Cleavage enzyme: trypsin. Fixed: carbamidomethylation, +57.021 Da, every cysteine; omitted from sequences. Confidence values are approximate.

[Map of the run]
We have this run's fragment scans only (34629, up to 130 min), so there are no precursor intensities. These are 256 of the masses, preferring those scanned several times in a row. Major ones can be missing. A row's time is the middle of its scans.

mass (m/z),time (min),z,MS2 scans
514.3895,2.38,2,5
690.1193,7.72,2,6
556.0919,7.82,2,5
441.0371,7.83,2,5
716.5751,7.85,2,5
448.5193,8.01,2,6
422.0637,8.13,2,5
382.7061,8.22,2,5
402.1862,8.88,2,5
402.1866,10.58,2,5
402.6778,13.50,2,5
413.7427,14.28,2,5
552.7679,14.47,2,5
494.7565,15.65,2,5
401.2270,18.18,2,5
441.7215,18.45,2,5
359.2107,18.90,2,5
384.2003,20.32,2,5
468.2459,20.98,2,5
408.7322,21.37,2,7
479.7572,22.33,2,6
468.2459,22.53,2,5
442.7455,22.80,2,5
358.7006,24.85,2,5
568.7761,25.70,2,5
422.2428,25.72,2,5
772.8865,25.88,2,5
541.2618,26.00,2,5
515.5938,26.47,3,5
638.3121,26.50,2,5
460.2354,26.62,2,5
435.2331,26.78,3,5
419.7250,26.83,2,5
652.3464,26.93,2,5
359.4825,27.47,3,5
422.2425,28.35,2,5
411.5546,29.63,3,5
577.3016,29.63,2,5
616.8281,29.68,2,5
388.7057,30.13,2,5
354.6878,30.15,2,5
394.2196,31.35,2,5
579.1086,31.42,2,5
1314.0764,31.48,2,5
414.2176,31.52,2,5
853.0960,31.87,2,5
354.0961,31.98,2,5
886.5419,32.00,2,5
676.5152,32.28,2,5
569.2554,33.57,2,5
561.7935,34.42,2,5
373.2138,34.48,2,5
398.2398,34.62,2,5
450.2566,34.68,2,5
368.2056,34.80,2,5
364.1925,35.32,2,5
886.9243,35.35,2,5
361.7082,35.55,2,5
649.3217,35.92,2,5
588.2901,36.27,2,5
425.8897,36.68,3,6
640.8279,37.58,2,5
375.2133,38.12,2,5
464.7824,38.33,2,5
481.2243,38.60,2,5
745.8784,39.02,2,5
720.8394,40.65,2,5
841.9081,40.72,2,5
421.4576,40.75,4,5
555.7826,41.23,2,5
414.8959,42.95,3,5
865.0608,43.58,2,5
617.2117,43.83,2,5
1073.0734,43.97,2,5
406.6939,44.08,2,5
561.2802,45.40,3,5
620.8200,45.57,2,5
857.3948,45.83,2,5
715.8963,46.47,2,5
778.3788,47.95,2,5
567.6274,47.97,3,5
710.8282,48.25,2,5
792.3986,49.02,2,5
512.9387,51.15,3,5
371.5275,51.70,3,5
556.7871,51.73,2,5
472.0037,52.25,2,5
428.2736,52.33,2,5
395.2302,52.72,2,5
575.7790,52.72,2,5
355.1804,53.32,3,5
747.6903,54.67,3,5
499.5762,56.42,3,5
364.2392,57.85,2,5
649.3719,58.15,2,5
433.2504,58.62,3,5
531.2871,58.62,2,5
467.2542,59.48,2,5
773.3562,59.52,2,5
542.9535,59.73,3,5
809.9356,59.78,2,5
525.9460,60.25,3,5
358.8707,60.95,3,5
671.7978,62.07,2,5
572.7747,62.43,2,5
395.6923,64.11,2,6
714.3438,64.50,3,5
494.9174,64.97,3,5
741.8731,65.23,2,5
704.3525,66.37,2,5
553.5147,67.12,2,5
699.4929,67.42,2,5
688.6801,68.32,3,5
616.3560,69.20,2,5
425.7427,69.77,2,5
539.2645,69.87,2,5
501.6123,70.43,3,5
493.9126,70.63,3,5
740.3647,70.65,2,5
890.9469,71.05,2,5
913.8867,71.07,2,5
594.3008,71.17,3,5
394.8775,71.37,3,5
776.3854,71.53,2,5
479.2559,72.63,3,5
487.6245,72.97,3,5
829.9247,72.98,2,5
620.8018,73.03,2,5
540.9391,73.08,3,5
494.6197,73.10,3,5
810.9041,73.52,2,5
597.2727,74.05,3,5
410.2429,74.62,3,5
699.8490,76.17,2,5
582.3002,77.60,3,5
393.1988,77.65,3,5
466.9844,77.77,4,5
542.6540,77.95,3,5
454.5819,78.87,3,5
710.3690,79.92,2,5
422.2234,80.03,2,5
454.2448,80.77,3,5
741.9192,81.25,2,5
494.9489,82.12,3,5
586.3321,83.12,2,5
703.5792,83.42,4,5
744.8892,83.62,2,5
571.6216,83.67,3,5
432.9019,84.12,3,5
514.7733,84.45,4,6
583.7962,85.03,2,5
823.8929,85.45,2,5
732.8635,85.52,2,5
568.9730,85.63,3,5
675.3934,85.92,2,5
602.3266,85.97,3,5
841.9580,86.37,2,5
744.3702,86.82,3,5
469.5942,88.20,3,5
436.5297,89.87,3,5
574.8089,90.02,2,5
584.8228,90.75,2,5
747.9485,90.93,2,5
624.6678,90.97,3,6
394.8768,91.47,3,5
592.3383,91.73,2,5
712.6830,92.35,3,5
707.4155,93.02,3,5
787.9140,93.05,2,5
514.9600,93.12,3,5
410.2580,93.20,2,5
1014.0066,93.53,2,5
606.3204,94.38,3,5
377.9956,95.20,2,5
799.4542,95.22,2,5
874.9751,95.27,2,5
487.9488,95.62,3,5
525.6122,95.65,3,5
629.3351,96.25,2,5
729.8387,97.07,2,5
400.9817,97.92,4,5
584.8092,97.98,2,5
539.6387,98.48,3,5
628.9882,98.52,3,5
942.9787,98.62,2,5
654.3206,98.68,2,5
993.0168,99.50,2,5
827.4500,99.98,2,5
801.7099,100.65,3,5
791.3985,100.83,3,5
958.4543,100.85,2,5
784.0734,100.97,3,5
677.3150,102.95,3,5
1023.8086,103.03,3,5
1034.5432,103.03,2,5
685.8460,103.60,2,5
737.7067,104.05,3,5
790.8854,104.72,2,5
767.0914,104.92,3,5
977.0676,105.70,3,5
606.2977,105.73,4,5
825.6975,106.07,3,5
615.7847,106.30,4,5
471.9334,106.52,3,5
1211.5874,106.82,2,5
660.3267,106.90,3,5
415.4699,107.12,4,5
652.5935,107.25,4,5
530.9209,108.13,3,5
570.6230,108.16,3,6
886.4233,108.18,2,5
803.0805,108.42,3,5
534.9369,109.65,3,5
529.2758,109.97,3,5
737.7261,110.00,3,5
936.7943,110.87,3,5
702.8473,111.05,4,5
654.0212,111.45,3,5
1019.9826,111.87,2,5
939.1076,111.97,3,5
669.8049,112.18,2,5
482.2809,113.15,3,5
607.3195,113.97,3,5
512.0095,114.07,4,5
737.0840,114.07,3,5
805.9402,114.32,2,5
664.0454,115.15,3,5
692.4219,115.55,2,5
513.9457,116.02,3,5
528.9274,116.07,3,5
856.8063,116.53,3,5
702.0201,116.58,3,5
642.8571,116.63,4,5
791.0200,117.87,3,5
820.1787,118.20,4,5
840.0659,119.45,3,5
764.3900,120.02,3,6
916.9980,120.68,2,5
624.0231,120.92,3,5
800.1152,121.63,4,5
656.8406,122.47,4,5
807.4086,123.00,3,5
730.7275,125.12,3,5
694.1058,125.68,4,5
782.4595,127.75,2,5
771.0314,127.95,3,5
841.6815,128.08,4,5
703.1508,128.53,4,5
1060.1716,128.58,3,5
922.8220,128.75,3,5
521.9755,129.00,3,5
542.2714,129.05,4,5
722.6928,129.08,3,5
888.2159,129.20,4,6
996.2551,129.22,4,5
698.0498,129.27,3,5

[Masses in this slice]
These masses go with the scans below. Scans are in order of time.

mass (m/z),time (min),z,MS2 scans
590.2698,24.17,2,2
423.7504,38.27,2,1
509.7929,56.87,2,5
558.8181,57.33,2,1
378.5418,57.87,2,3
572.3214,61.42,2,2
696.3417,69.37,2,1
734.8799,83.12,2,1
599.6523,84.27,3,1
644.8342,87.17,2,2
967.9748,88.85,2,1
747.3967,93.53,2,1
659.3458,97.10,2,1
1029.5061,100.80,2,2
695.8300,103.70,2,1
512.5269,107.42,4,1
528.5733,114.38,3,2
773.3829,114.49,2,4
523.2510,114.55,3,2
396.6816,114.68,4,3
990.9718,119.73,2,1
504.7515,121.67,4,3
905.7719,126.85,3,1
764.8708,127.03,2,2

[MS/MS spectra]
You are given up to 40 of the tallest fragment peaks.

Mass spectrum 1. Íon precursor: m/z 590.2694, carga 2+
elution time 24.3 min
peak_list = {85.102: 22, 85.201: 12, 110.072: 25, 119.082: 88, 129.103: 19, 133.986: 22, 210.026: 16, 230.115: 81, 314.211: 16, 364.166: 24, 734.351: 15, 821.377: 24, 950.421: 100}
Leading candidate: TQESLEQGCK
Confidence: probable
Matched peaks:
  364.166 y3
  734.351 y6
  821.377 y7
  950.421 y8
  230.115 b2
  129.103 y1-H2O

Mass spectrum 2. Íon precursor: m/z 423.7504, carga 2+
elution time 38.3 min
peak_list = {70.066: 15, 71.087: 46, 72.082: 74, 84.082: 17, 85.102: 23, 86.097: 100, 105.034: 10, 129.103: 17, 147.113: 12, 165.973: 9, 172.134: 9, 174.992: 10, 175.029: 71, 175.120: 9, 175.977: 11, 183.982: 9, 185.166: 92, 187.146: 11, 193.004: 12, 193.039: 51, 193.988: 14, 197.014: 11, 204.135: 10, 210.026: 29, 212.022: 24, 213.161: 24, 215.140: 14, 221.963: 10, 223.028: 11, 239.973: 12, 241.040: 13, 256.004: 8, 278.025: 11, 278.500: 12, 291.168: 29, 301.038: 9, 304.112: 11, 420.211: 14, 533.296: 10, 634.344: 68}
Leading candidate: VITLESGK
Confidence: confident
Matched peaks:
  147.113 y1
  204.135 y2
  291.168 y3
  420.211 y4
  533.296 y5
  634.344 y6
  213.161 b2
  129.103 y1-H2O
  185.166 a2
  187.146 int. IT-CO
  215.140 int. IT
  72.082 immonium V
  84.082 immonium K-NH3
  86.097 immonium L/I

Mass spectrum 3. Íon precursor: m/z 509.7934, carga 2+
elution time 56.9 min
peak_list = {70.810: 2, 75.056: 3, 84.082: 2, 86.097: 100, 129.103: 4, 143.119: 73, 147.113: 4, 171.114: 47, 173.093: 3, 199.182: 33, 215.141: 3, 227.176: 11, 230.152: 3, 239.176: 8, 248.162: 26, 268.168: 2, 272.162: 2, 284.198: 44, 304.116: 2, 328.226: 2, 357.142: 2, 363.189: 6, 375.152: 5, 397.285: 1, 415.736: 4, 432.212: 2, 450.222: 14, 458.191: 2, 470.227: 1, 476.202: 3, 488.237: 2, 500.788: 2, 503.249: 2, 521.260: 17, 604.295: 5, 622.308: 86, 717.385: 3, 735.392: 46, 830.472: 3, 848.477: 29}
Leading candidate: GILITASDTK
Confidence: confident
Matched peaks:
  147.113 y1
  248.162 y2
  363.189 y3
  450.222 y4
  521.260 y5
  622.308 y6
  735.392 y7
  848.477 y8
  171.114 b2
  284.198 b3
  397.285 b4
  129.103 y1-H2O
  230.152 y2-H2O
  432.212 y4-H2O
  503.249 y5-H2O
  604.295 y6-H2O
  717.385 y7-H2O
  830.472 y8-H2O
  415.736 y8-H2O 2+
  143.119 a2
  500.788 prec-H2O 2+
  173.093 int. TA
  199.182 int. IL-CO
  215.141 int. IT
  227.176 int. IL
  304.116 int. SDT
  328.226 int. LIT
  375.152 int. TASD
  84.082 immonium K-NH3
  86.097 immonium L/I

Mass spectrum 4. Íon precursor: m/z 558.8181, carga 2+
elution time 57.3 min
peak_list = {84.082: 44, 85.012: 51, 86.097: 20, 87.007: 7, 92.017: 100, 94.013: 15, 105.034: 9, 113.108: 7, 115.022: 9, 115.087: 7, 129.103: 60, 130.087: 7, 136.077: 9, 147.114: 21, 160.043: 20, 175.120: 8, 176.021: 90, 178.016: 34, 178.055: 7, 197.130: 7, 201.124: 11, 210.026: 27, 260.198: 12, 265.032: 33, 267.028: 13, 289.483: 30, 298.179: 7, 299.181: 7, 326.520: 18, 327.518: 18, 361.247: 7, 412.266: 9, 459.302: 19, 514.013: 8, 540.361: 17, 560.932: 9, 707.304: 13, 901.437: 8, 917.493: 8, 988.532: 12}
Leading candidate: KAADDLAATIK
Confidence: probable
Matched peaks:
  147.114 y1
  260.198 y2
  361.247 y3
  917.493 y9
  988.532 y10
  129.103 y1-H2O
  130.087 y1-NH3
  84.082 immonium K-NH3
  86.097 immonium L/I

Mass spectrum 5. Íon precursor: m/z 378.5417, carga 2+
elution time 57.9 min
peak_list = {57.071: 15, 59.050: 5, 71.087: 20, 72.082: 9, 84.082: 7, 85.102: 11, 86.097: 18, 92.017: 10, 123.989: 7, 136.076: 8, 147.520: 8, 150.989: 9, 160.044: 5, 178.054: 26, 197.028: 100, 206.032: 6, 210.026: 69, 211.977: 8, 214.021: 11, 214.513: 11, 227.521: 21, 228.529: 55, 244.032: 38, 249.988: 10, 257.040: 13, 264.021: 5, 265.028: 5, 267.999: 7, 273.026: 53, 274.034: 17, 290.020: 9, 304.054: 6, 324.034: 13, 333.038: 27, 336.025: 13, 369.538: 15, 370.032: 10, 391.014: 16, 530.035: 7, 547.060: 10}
Leading candidate: unknown

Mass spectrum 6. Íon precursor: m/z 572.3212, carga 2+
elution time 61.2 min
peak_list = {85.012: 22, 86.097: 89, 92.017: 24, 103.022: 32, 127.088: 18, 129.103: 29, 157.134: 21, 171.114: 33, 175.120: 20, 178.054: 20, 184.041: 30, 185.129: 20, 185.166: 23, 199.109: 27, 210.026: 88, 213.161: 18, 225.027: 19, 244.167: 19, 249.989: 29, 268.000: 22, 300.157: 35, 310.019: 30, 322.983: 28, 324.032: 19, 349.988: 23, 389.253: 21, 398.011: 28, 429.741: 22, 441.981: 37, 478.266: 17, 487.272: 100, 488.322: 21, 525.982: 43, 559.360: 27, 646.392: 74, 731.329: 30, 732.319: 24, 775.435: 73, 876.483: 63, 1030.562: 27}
Leading candidate: LGPTESAVTLR
Confidence: confident
Matched peaks:
  175.120 y1
  389.253 y3
  488.322 y4
  559.360 y5
  646.392 y6
  775.435 y7
  876.483 y8
  487.272 y9 2+
  1030.562 y10
  171.114 b2
  429.741 y8-H2O 2+
  478.266 y9-H2O 2+
  199.109 int. PT
  86.097 immonium L/I

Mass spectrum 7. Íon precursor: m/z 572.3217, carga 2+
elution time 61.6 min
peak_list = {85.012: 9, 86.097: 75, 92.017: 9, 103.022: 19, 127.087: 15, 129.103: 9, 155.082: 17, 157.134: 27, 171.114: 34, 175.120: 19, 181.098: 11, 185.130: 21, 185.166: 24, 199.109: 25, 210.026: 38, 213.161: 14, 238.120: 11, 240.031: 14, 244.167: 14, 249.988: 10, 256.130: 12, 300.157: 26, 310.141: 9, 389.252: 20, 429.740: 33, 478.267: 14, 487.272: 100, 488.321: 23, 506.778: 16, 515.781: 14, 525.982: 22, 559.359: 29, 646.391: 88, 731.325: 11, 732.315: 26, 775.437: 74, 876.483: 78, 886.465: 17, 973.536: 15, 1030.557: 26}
Same precursor as scan 6 and at about the same time. Shared peaks include scan 6's y3, y4, y5, y6, y7, y8, y9 2+ and y10.
Leading candidate: LGPTESAVTLR
Confidence: confident
Matched peaks:
  175.120 y1
  389.252 y3
  488.321 y4
  559.359 y5
  646.391 y6
  775.437 y7
  876.483 y8
  973.536 y9
  487.272 y9 2+
  1030.557 y10
  515.781 y10 2+
  171.114 b2
  429.740 y8-H2O 2+
  478.267 y9-H2O 2+
  506.778 y10-H2O 2+
  127.087 int. GP-CO
  155.082 int. GP
  181.098 int. PT-H2O
  199.109 int. PT
  238.120 int. GPT-H2O
  256.130 int. GPT
  86.097 immonium L/I

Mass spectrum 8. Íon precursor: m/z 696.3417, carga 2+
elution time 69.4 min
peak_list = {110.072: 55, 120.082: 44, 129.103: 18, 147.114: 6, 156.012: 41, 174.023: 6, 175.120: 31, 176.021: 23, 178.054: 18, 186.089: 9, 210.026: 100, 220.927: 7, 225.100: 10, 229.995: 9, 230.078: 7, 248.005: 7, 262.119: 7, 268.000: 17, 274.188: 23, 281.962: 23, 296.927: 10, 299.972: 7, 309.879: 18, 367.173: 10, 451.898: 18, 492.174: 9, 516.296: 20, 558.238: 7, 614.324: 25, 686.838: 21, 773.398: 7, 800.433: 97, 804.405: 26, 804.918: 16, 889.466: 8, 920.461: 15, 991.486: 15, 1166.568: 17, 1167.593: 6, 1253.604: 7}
Leading candidate: AGGSQAFEQPPFR
Confidence: likely
Matched peaks:
  175.120 y1
  516.296 y4
  773.398 y6
  920.461 y7
  186.089 b3
  120.082 immonium F

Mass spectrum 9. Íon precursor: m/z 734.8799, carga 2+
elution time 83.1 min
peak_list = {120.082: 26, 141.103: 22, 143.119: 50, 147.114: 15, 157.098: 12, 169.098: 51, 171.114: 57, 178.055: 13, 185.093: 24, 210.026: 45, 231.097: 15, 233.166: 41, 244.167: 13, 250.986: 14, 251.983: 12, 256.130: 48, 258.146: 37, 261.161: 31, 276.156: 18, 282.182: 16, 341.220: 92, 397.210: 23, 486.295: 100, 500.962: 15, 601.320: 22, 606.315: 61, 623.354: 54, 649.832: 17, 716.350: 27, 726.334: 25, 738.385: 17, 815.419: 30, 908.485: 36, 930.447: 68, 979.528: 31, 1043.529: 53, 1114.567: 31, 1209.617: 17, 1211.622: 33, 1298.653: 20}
Leading candidate: AVSPALDVDDPIEK
Confidence: confident
Matched peaks:
  147.114 y1
  276.156 y2
  486.295 y4
  601.320 y5
  716.350 y6
  815.419 y7
  930.447 y8
  1043.529 y9
  1114.567 y10
  1211.622 y11
  606.315 y11 2+
  1298.653 y12
  649.832 y12 2+
  171.114 b2
  258.146 b3
  143.119 a2
  141.103 int. PA-CO
  157.098 int. SP-CO
  169.098 int. PA
  185.093 int. SP
  256.130 int. SPA
  282.182 int. PAL
  397.210 int. PALD
Likely co-fragmented peptide: LFTEAGLDPANPPK, charge 2, m/z 735.39; its peaks: y2 244.167, b2 261.161, y3 341.220, y6 623.354, y7 738.385, y9 908.485, y10 979.528, y12 1209.617

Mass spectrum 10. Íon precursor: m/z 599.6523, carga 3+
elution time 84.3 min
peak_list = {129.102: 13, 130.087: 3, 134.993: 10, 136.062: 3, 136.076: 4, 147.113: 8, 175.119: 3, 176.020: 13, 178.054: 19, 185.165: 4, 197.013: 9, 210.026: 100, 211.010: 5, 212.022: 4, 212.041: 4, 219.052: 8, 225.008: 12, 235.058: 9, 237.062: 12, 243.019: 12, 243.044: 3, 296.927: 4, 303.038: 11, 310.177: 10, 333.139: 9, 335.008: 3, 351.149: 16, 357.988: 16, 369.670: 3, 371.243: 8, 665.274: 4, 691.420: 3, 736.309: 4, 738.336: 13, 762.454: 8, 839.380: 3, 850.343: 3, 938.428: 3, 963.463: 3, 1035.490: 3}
Leading candidate: LVLEHVAPVTPTDDYK
Confidence: probable
Matched peaks:
  147.113 y1
  310.177 y2
  738.336 y6
  369.670 y6 2+
  839.380 y7
  1035.490 y9
  691.420 b6
  762.454 b7
  129.102 y1-H2O
  130.087 y1-NH3
  185.165 a2
  136.076 immonium Y

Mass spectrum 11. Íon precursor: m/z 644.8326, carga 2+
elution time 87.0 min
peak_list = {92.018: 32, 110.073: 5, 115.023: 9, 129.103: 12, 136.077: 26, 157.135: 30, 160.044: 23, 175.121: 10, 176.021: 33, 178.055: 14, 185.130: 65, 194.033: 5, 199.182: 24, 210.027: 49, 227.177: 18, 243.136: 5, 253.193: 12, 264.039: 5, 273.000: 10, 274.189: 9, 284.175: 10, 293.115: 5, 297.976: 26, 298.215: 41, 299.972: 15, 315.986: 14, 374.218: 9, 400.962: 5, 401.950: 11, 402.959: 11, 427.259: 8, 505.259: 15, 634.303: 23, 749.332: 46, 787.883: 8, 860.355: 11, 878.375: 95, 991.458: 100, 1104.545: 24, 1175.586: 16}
Leading candidate: LAILEDEMQAR
Confidence: confident
Matched peaks:
  175.121 y1
  374.218 y3
  505.259 y4
  634.303 y5
  749.332 y6
  878.375 y7
  991.458 y8
  1104.545 y9
  1175.586 y10
  185.130 b2
  298.215 b3
  157.135 a2
  199.182 int. IL-CO
  227.177 int. IL
  243.136 int. LE
  427.259 int. AILE

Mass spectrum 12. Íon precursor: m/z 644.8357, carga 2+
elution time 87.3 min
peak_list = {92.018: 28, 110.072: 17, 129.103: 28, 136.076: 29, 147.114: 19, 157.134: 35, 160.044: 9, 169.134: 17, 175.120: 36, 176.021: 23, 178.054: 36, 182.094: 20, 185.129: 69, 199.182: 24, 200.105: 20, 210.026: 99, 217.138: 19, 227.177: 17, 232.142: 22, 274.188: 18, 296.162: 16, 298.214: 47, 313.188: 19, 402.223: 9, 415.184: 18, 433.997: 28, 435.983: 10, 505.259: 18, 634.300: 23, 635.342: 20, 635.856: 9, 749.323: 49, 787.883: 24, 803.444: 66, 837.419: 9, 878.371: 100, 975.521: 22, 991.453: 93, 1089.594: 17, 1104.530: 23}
The same precursor as scan 11 and at about the same time. Shared peaks include that scan's b3, y1, y4, y5, y6, y7, y8 and y9.
Leading candidate: LAILEDEMQAR
Confidence: probable
Matched peaks:
  175.120 y1
  505.259 y4
  634.300 y5
  749.323 y6
  878.371 y7
  991.453 y8
  1104.530 y9
  185.129 b2
  298.214 b3
  157.134 a2
  199.182 int. IL-CO
  200.105 int. QA
  227.177 int. IL

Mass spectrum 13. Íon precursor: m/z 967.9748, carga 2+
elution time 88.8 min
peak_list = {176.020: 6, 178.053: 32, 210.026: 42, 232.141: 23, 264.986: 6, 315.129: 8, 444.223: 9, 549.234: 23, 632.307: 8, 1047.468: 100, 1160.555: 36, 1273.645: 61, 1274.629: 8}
Leading candidate: AYANEILIGETQTSPDGR
Confidence: probable
Matched peaks:
  232.141 y2
  444.223 y4
  632.307 y6
  1047.468 y10
  1160.555 y11
  1273.645 y12
  549.234 b5
  315.129 int. ANE

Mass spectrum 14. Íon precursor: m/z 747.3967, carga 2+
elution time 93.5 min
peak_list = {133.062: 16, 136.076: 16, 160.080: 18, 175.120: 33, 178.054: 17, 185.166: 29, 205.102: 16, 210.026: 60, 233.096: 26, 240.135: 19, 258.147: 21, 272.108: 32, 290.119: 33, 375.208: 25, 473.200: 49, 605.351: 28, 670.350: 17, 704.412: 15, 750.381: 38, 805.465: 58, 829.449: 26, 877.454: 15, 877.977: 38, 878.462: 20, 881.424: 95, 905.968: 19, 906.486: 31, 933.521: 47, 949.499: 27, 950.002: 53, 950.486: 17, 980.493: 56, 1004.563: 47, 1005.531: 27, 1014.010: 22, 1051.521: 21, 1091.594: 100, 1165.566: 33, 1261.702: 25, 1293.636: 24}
Leading candidate: MTGLSAQTVSVIMR
Confidence: confident
Matched peaks:
  175.120 y1
  605.351 y5
  704.412 y6
  805.465 y7
  933.521 y8
  1004.563 y9
  1091.594 y10
  1261.702 y12
  233.096 b2
  290.119 b3
  272.108 b3-H2O
  205.102 a2
Likely co-fragmented peptide: VTGANAVMFEDLAR, charge 2, m/z 747.37; its peaks: b3 258.147, y6 750.381, y7 881.424, y8 980.493, y12 1293.636

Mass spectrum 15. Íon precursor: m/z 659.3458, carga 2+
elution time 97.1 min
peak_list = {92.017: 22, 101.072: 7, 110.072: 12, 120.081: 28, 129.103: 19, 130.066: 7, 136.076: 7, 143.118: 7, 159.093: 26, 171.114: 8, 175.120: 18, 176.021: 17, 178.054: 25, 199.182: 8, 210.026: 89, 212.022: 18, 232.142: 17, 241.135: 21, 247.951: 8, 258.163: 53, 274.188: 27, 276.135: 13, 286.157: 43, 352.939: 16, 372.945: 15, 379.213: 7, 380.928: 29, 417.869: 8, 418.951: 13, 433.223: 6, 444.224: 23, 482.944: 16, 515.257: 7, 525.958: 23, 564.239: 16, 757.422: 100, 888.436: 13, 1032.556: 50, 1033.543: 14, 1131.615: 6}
Leading candidate: not identified

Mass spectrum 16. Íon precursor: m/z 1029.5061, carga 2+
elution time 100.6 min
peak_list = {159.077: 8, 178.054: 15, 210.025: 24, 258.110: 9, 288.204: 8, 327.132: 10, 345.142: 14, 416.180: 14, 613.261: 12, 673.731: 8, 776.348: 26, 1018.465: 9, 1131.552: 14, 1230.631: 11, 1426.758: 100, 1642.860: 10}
Leading candidate: SAADASQPVVIEIADDDVNK via the M+1 peak
Confidence: probable
Matched peaks:
  776.348 y7
  1018.465 y9
  1131.552 y10
  1230.631 y11
  1426.758 y13
  159.077 b2
  345.142 b4
  416.180 b5
  327.132 b4-H2O
  613.261 b7-H2O
  258.110 int. AAD

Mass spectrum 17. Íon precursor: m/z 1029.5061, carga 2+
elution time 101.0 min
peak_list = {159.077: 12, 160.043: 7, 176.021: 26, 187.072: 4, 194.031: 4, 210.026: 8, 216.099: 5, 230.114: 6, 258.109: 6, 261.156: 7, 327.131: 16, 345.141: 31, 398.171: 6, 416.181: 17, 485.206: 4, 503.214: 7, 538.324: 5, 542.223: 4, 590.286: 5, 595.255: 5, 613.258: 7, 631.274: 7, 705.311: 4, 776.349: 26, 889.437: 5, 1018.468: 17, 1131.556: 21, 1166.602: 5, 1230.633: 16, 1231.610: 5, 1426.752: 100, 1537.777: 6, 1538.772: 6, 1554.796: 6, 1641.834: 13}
Leading candidate: SAADASQPVVIEIADDDVNK via the M+1 peak
Confidence: confident
Matched peaks:
  261.156 y2
  590.286 y5
  705.311 y6
  776.349 y7
  889.437 y8
  1018.468 y9
  1131.556 y10
  1230.633 y11
  1426.752 y13
  1554.796 y14
  1641.834 y15
  159.077 b2
  230.114 b3
  345.141 b4
  416.181 b5
  503.214 b6
  631.274 b7
  1537.777 y14-NH3
  327.131 b4-H2O
  398.171 b5-H2O
  485.206 b6-H2O
  613.258 b7-H2O
  187.072 int. AD
  216.099 int. SQ
  258.109 int. AAD
  538.324 int. PVVIE
  1538.772 y14-NH3 13C

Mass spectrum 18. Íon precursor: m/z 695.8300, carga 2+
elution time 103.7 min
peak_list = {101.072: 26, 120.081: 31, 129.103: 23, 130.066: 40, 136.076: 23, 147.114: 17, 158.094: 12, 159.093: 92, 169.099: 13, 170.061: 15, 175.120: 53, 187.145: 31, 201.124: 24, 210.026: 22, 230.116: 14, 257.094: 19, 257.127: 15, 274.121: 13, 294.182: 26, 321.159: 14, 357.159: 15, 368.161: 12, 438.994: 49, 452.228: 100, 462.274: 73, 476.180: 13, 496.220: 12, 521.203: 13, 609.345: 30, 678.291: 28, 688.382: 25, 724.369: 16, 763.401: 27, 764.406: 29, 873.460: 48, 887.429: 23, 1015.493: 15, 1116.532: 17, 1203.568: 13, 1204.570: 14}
Leading candidate: WSTQYDFPAFK via the M+1 peak
Confidence: confident
Matched peaks:
  147.114 y1
  294.182 y2
  462.274 y4
  609.345 y5
  724.369 y6
  887.429 y7
  1015.493 y8
  1116.532 y9
  1203.568 y10
  274.121 b2
  129.103 y1-H2O
  357.159 b3-H2O
  101.072 immonium Q
  120.081 immonium F
  136.076 immonium Y
  159.093 immonium W
  1204.570 y10 13C

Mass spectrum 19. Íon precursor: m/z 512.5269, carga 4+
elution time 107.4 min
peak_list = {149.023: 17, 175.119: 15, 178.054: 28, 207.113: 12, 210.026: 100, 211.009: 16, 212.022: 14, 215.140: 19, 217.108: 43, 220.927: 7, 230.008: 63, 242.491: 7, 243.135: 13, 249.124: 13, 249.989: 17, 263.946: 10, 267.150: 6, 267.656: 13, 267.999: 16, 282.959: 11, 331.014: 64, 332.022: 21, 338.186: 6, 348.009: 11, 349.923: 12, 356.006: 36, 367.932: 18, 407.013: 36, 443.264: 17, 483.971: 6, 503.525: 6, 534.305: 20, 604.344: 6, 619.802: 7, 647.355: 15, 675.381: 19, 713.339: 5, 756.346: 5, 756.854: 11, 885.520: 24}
Leading candidate: no peptide assigned

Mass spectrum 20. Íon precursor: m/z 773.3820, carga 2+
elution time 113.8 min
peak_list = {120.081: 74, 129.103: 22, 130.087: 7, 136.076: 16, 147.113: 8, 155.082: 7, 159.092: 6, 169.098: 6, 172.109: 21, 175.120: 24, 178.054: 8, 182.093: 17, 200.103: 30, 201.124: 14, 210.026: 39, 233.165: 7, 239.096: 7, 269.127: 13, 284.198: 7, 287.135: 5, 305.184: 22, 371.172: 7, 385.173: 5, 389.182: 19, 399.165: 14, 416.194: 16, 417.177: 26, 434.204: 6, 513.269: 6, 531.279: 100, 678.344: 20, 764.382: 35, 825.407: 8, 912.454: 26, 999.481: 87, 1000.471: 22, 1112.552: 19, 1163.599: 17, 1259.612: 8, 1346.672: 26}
Leading candidate: QASFISSFFPEGTK
Confidence: confident
Matched peaks:
  147.113 y1
  305.184 y3
  531.279 y5
  678.344 y6
  825.407 y7
  912.454 y8
  999.481 y9
  1259.612 y11
  1346.672 y12
  200.103 b2
  287.135 b3
  434.204 b4
  1112.552 b10
  129.103 y1-H2O
  130.087 y1-NH3
  513.269 y5-H2O
  182.093 b2-H2O
  269.127 b3-H2O
  416.194 b4-H2O
  417.177 b4-NH3
  172.109 a2
  764.382 prec-H2O 2+
  201.124 int. IS
  385.173 int. PEGT
  120.081 immonium F

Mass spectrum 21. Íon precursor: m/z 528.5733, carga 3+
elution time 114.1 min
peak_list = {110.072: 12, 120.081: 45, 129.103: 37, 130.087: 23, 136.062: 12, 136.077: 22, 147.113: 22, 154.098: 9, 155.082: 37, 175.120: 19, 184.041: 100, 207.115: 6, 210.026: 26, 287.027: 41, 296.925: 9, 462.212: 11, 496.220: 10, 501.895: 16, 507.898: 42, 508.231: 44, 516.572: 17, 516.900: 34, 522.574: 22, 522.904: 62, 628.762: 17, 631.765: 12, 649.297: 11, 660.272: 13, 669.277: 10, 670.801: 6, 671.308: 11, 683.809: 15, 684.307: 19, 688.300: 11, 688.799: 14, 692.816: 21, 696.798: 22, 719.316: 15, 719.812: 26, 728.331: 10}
Leading candidate: QASFISSFFPEGTK and a calcium ion in place of two protons (+37.947 Da), position not fixed by the fragments
Confidence: unlikely
Matched peaks:
  147.113 y1
  649.297 y11 2+
  692.816 y12 2+
  728.331 y13 2+
  129.103 y1-H2O
  130.087 y1-NH3
  683.809 y12-H2O 2+
  684.307 y12-NH3 2+
  719.316 y13-H2O 2+
  719.812 y13-NH3 2+
  522.574 prec-H2O 3+
  522.904 prec-NH3 3+
  120.081 immonium F

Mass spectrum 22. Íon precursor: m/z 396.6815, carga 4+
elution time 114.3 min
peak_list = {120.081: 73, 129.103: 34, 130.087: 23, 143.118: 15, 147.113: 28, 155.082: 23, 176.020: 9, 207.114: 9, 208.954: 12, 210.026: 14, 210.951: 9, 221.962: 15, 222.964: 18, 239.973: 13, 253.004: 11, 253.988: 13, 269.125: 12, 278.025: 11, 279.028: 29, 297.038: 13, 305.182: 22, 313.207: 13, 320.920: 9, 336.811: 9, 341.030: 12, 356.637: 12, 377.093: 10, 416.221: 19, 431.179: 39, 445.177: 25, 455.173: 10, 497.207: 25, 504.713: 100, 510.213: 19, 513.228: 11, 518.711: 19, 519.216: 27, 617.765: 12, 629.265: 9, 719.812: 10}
Leading candidate: not identified

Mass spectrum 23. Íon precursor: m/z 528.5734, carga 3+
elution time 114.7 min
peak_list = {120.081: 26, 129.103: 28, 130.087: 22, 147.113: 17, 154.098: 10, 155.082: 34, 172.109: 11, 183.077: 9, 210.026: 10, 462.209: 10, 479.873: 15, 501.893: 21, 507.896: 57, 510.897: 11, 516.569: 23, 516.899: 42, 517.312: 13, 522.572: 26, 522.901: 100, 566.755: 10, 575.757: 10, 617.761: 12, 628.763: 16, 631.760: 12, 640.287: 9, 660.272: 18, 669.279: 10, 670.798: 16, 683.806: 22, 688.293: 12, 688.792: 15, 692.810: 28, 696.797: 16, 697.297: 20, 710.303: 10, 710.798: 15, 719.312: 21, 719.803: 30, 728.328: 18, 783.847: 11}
Leading candidate: QASFISSFFPEGTK with a calcium ion in place of two protons (+37.947 Da); the site is not settled
Confidence: unlikely
Matched peaks:
  147.113 y1
  575.757 y10 2+
  692.810 y12 2+
  462.209 y12 3+
  728.328 y13 2+
  129.103 y1-H2O
  130.087 y1-NH3
  566.755 y10-H2O 2+
  640.287 y11-H2O 2+
  683.806 y12-H2O 2+
  719.312 y13-H2O 2+
  719.803 y13-NH3 2+
  183.077 b2-NH3
  172.109 a2
  522.572 prec-H2O 3+
  522.901 prec-NH3 3+
  120.081 immonium F

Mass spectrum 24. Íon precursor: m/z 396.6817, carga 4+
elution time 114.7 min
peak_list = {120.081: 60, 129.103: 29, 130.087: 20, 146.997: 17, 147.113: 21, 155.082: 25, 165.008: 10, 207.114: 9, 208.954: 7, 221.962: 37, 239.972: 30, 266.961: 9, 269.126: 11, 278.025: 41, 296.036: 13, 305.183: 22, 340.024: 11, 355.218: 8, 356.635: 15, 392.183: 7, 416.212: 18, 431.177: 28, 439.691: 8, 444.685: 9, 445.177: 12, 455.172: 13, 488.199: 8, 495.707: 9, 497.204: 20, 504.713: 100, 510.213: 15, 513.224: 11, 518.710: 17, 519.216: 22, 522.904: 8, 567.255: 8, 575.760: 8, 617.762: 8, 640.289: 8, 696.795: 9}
Leading candidate: QASFISSFFPEGTK with a calcium ion in place of two protons (+37.947 Da) (unlocalised)
Confidence: possible
Matched peaks:
  147.113 y1
  305.183 y3
  519.216 y9 2+
  575.760 y10 2+
  129.103 y1-H2O
  130.087 y1-NH3
  510.213 y9-H2O 2+
  567.255 y10-NH3 2+
  640.289 y11-H2O 2+
  269.126 b3-H2O
  392.183 prec-H2O 4+
  120.081 immonium F

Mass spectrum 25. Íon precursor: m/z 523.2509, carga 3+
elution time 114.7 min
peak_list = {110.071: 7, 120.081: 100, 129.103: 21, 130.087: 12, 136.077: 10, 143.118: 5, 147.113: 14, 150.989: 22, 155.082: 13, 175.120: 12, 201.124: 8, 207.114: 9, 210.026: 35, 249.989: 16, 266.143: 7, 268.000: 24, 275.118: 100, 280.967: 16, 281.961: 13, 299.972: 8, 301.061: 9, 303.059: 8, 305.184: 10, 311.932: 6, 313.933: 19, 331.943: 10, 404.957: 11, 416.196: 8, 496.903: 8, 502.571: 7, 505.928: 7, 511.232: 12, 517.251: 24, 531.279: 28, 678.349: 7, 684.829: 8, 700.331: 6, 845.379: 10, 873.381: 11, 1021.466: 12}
Leading candidate: none found

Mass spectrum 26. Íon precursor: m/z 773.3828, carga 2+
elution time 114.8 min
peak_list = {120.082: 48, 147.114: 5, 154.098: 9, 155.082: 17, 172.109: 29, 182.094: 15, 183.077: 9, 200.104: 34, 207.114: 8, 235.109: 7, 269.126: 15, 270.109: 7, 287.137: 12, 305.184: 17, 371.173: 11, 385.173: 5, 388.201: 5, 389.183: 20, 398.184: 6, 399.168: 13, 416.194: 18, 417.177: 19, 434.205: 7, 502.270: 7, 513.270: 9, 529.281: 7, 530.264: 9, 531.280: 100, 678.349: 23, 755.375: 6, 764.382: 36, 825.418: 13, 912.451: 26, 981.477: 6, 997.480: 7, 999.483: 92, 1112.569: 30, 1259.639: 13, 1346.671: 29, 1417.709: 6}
Same precursor as scan 20. Shared peaks include that scan's y3, y5, y6, y7, y8, y9, y11 and y12.
Leading candidate: QASFISSFFPEGTK
Confidence: confident
Matched peaks:
  147.114 y1
  305.184 y3
  531.280 y5
  678.349 y6
  825.418 y7
  912.451 y8
  999.483 y9
  1112.569 y10
  1259.639 y11
  1346.671 y12
  1417.709 y13
  200.104 b2
  287.137 b3
  434.205 b4
  513.270 y5-H2O
  981.477 y9-H2O
  182.094 b2-H2O
  183.077 b2-NH3
  269.126 b3-H2O
  270.109 b3-NH3
  416.194 b4-H2O
  417.177 b4-NH3
  529.281 b5-H2O
  530.264 b5-NH3
  997.480 b9-H2O
  172.109 a2
  764.382 prec-H2O 2+
  207.114 int. SF-CO
  235.109 int. SF
  385.173 int. PEGT
  120.082 immonium F

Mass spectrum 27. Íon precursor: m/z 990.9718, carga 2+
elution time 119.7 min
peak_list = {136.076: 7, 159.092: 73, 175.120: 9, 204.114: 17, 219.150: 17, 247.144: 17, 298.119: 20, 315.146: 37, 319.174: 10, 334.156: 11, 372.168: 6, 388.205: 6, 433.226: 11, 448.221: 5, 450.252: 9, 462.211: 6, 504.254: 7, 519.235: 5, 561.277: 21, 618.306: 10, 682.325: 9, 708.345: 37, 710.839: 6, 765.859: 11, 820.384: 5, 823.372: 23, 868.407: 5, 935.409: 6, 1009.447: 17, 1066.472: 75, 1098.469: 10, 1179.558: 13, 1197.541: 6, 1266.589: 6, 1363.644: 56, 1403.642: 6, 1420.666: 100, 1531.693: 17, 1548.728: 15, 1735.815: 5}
Leading candidate: VFWQGPSLGWDFGGQGSR
Confidence: confident
Matched peaks:
  175.120 y1
  319.174 y3
  504.254 y5
  708.345 y7
  823.372 y8
  1009.447 y9
  1066.472 y10
  1179.558 y11
  1266.589 y12
  1363.644 y13
  682.325 y13 2+
  710.839 y14 2+
  1548.728 y15
  247.144 b2
  433.226 b3
  618.306 b5
  1420.666 b12
  1531.693 y15-NH3
  765.859 y15-H2O 2+
  1403.642 b12-NH3
  219.150 a2
  315.146 int. WQ
  334.156 int. FW
  372.168 int. WQG
  519.235 int. FWQG
  159.092 immonium W

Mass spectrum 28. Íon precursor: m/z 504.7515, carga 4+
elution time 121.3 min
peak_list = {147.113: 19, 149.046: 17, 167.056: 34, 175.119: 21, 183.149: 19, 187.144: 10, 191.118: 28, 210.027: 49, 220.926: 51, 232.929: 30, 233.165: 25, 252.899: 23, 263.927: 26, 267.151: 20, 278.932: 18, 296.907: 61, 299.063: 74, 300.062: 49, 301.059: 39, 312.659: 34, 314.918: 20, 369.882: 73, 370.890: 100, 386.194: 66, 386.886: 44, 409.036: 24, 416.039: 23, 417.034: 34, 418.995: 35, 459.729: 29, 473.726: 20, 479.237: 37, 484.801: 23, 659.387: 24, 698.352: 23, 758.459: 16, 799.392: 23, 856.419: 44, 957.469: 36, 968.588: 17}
Leading candidate: HDGKDVFFLTGTDEHGIK
Confidence: probable
Matched peaks:
  147.113 y1
  698.352 y6
  799.392 y7
  856.419 y8
  957.469 y9
  479.237 y9 2+
  473.726 b8 2+

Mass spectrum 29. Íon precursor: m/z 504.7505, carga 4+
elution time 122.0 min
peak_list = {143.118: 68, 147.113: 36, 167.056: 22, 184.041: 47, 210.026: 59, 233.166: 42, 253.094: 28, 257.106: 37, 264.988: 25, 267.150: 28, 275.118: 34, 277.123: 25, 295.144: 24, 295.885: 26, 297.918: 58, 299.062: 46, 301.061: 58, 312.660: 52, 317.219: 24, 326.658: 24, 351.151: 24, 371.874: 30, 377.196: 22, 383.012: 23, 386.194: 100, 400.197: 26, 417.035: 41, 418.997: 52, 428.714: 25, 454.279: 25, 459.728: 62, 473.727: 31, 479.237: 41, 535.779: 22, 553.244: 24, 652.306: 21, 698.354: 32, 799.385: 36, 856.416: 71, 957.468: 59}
The same precursor as scan 28. Recurring here: that scan's b8 2+, y1, y6, y8, y9 and y9 2+.
Leading candidate: HDGKDVFFLTGTDEHGIK
Confidence: confident
Matched peaks:
  147.113 y1
  317.219 y3
  454.279 y4
  698.354 y6
  856.416 y8
  428.714 y8 2+
  957.468 y9
  479.237 y9 2+
  535.779 y10 2+
  253.094 b2
  553.244 b5
  277.123 b5 2+
  652.306 b6
  326.658 b6 2+
  799.385 b7
  400.197 b7 2+
  473.727 b8 2+

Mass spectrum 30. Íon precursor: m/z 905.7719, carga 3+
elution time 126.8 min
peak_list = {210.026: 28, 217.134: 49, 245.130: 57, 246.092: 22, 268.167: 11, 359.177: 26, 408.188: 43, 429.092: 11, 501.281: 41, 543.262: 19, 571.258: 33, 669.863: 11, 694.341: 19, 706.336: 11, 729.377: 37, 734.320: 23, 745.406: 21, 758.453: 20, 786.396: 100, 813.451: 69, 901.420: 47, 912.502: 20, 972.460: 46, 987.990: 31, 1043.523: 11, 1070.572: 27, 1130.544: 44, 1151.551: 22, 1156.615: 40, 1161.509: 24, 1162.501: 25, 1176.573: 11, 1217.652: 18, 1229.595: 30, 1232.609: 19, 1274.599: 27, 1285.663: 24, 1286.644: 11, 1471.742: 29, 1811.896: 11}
Leading candidate: VAPFYYYPGWWEGGPTVHSLFNK
Confidence: probable
Matched peaks:
  745.406 y6
  1156.615 y11
  1285.663 y12
  1471.742 y13
  1811.896 y16
  987.990 y17 2+
  268.167 b3

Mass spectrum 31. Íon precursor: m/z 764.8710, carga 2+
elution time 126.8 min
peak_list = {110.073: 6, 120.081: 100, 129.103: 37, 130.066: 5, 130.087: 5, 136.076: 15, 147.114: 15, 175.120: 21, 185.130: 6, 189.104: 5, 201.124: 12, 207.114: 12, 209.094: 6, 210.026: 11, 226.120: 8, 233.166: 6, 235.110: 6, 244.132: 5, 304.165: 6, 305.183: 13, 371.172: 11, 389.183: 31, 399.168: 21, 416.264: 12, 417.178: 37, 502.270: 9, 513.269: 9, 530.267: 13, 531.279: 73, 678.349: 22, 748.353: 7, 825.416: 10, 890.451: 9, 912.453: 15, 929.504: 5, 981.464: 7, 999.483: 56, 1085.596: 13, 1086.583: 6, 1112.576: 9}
Compared with scan 20, the neutral mass is about 17.02 Da lighter. Shared peaks include scan 20's y1, y3, y5, y6, y7, y8 and y9. Moved by the same mass: that scan's b4 to 417.178.
Leading candidate: [Gln->pyro-Glu]-QASFISSFFPEGTK
Confidence: confident
Matched peaks:
  147.114 y1
  305.183 y3
  531.279 y5
  678.349 y6
  825.416 y7
  912.453 y8
  999.483 y9
  1112.576 y10
  417.178 b4
  530.267 b5
  129.103 y1-H2O
  130.087 y1-NH3
  513.269 y5-H2O
  981.464 y9-H2O
  399.168 b4-H2O
  389.183 a4
  502.270 a5
  201.124 int. IS
  207.114 int. SF-CO
  235.110 int. SF
  120.081 immonium F

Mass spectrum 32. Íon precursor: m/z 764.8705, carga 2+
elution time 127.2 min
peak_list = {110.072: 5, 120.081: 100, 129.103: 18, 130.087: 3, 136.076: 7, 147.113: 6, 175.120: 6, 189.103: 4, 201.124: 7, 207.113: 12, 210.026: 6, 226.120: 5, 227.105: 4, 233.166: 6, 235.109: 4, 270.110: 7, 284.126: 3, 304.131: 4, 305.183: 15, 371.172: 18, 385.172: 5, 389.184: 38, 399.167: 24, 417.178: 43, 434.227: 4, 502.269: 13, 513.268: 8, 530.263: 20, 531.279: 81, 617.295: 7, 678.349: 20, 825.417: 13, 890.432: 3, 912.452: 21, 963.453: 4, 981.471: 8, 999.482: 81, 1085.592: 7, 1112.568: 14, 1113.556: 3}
Same precursor as scan 31 and at about the same time. The peaks in common include scan 31's y1, y3, y5, y6, y7, y8, y9 and y10.
Leading candidate: [Gln->pyro-Glu]-QASFISSFFPEGTK
Confidence: confident
Matched peaks:
  147.113 y1
  305.183 y3
  434.227 y4
  531.279 y5
  678.349 y6
  825.417 y7
  912.452 y8
  999.482 y9
  1112.568 y10
  270.110 b3
  417.178 b4
  530.263 b5
  617.295 b6
  129.103 y1-H2O
  130.087 y1-NH3
  513.268 y5-H2O
  981.471 y9-H2O
  399.167 b4-H2O
  389.184 a4
  502.269 a5
  201.124 int. IS
  207.113 int. SF-CO
  227.105 int. PE
  235.109 int. SF
  284.126 int. PEG
  385.172 int. PEGT
  120.081 immonium F

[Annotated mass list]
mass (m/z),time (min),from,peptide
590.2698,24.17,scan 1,TQESLEQGCK
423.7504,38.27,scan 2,VITLESGK
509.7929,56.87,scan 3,GILITASDTK
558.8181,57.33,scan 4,KAADDLAATIK
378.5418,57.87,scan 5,unlabelled
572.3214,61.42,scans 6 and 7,LGPTESAVTLR
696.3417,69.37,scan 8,AGGSQAFEQPPFR (uncertain)
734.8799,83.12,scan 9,AVSPALDVDDPIEK
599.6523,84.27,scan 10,LVLEHVAPVTPTDDYK
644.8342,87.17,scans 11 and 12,LAILEDEMQAR
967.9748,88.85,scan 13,AYANEILIGETQTSPDGR
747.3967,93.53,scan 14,MTGLSAQTVSVIMR
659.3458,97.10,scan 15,unlabelled
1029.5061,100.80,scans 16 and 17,SAADASQPVVIEIADDDVNK via the M+1 peak
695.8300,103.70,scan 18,WSTQYDFPAFK via the M+1 peak
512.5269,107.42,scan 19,unlabelled
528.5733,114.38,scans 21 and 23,"QASFISSFFPEGTK, carrying a calcium ion in place of two protons (+37.947 Da) at an undetermined site (only a guess)"
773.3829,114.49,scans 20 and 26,QASFISSFFPEGTK
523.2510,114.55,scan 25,unlabelled
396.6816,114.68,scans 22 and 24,"QASFISSFFPEGTK and a calcium ion in place of two protons (+37.947 Da), position not fixed by the fragments (only a guess)"
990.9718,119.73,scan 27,VFWQGPSLGWDFGGQGSR
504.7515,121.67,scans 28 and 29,HDGKDVFFLTGTDEHGIK
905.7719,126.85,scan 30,VAPFYYYPGWWEGGPTVHSLFNK
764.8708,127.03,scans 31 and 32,[Gln->pyro-Glu]-QASFISSFFPEGTK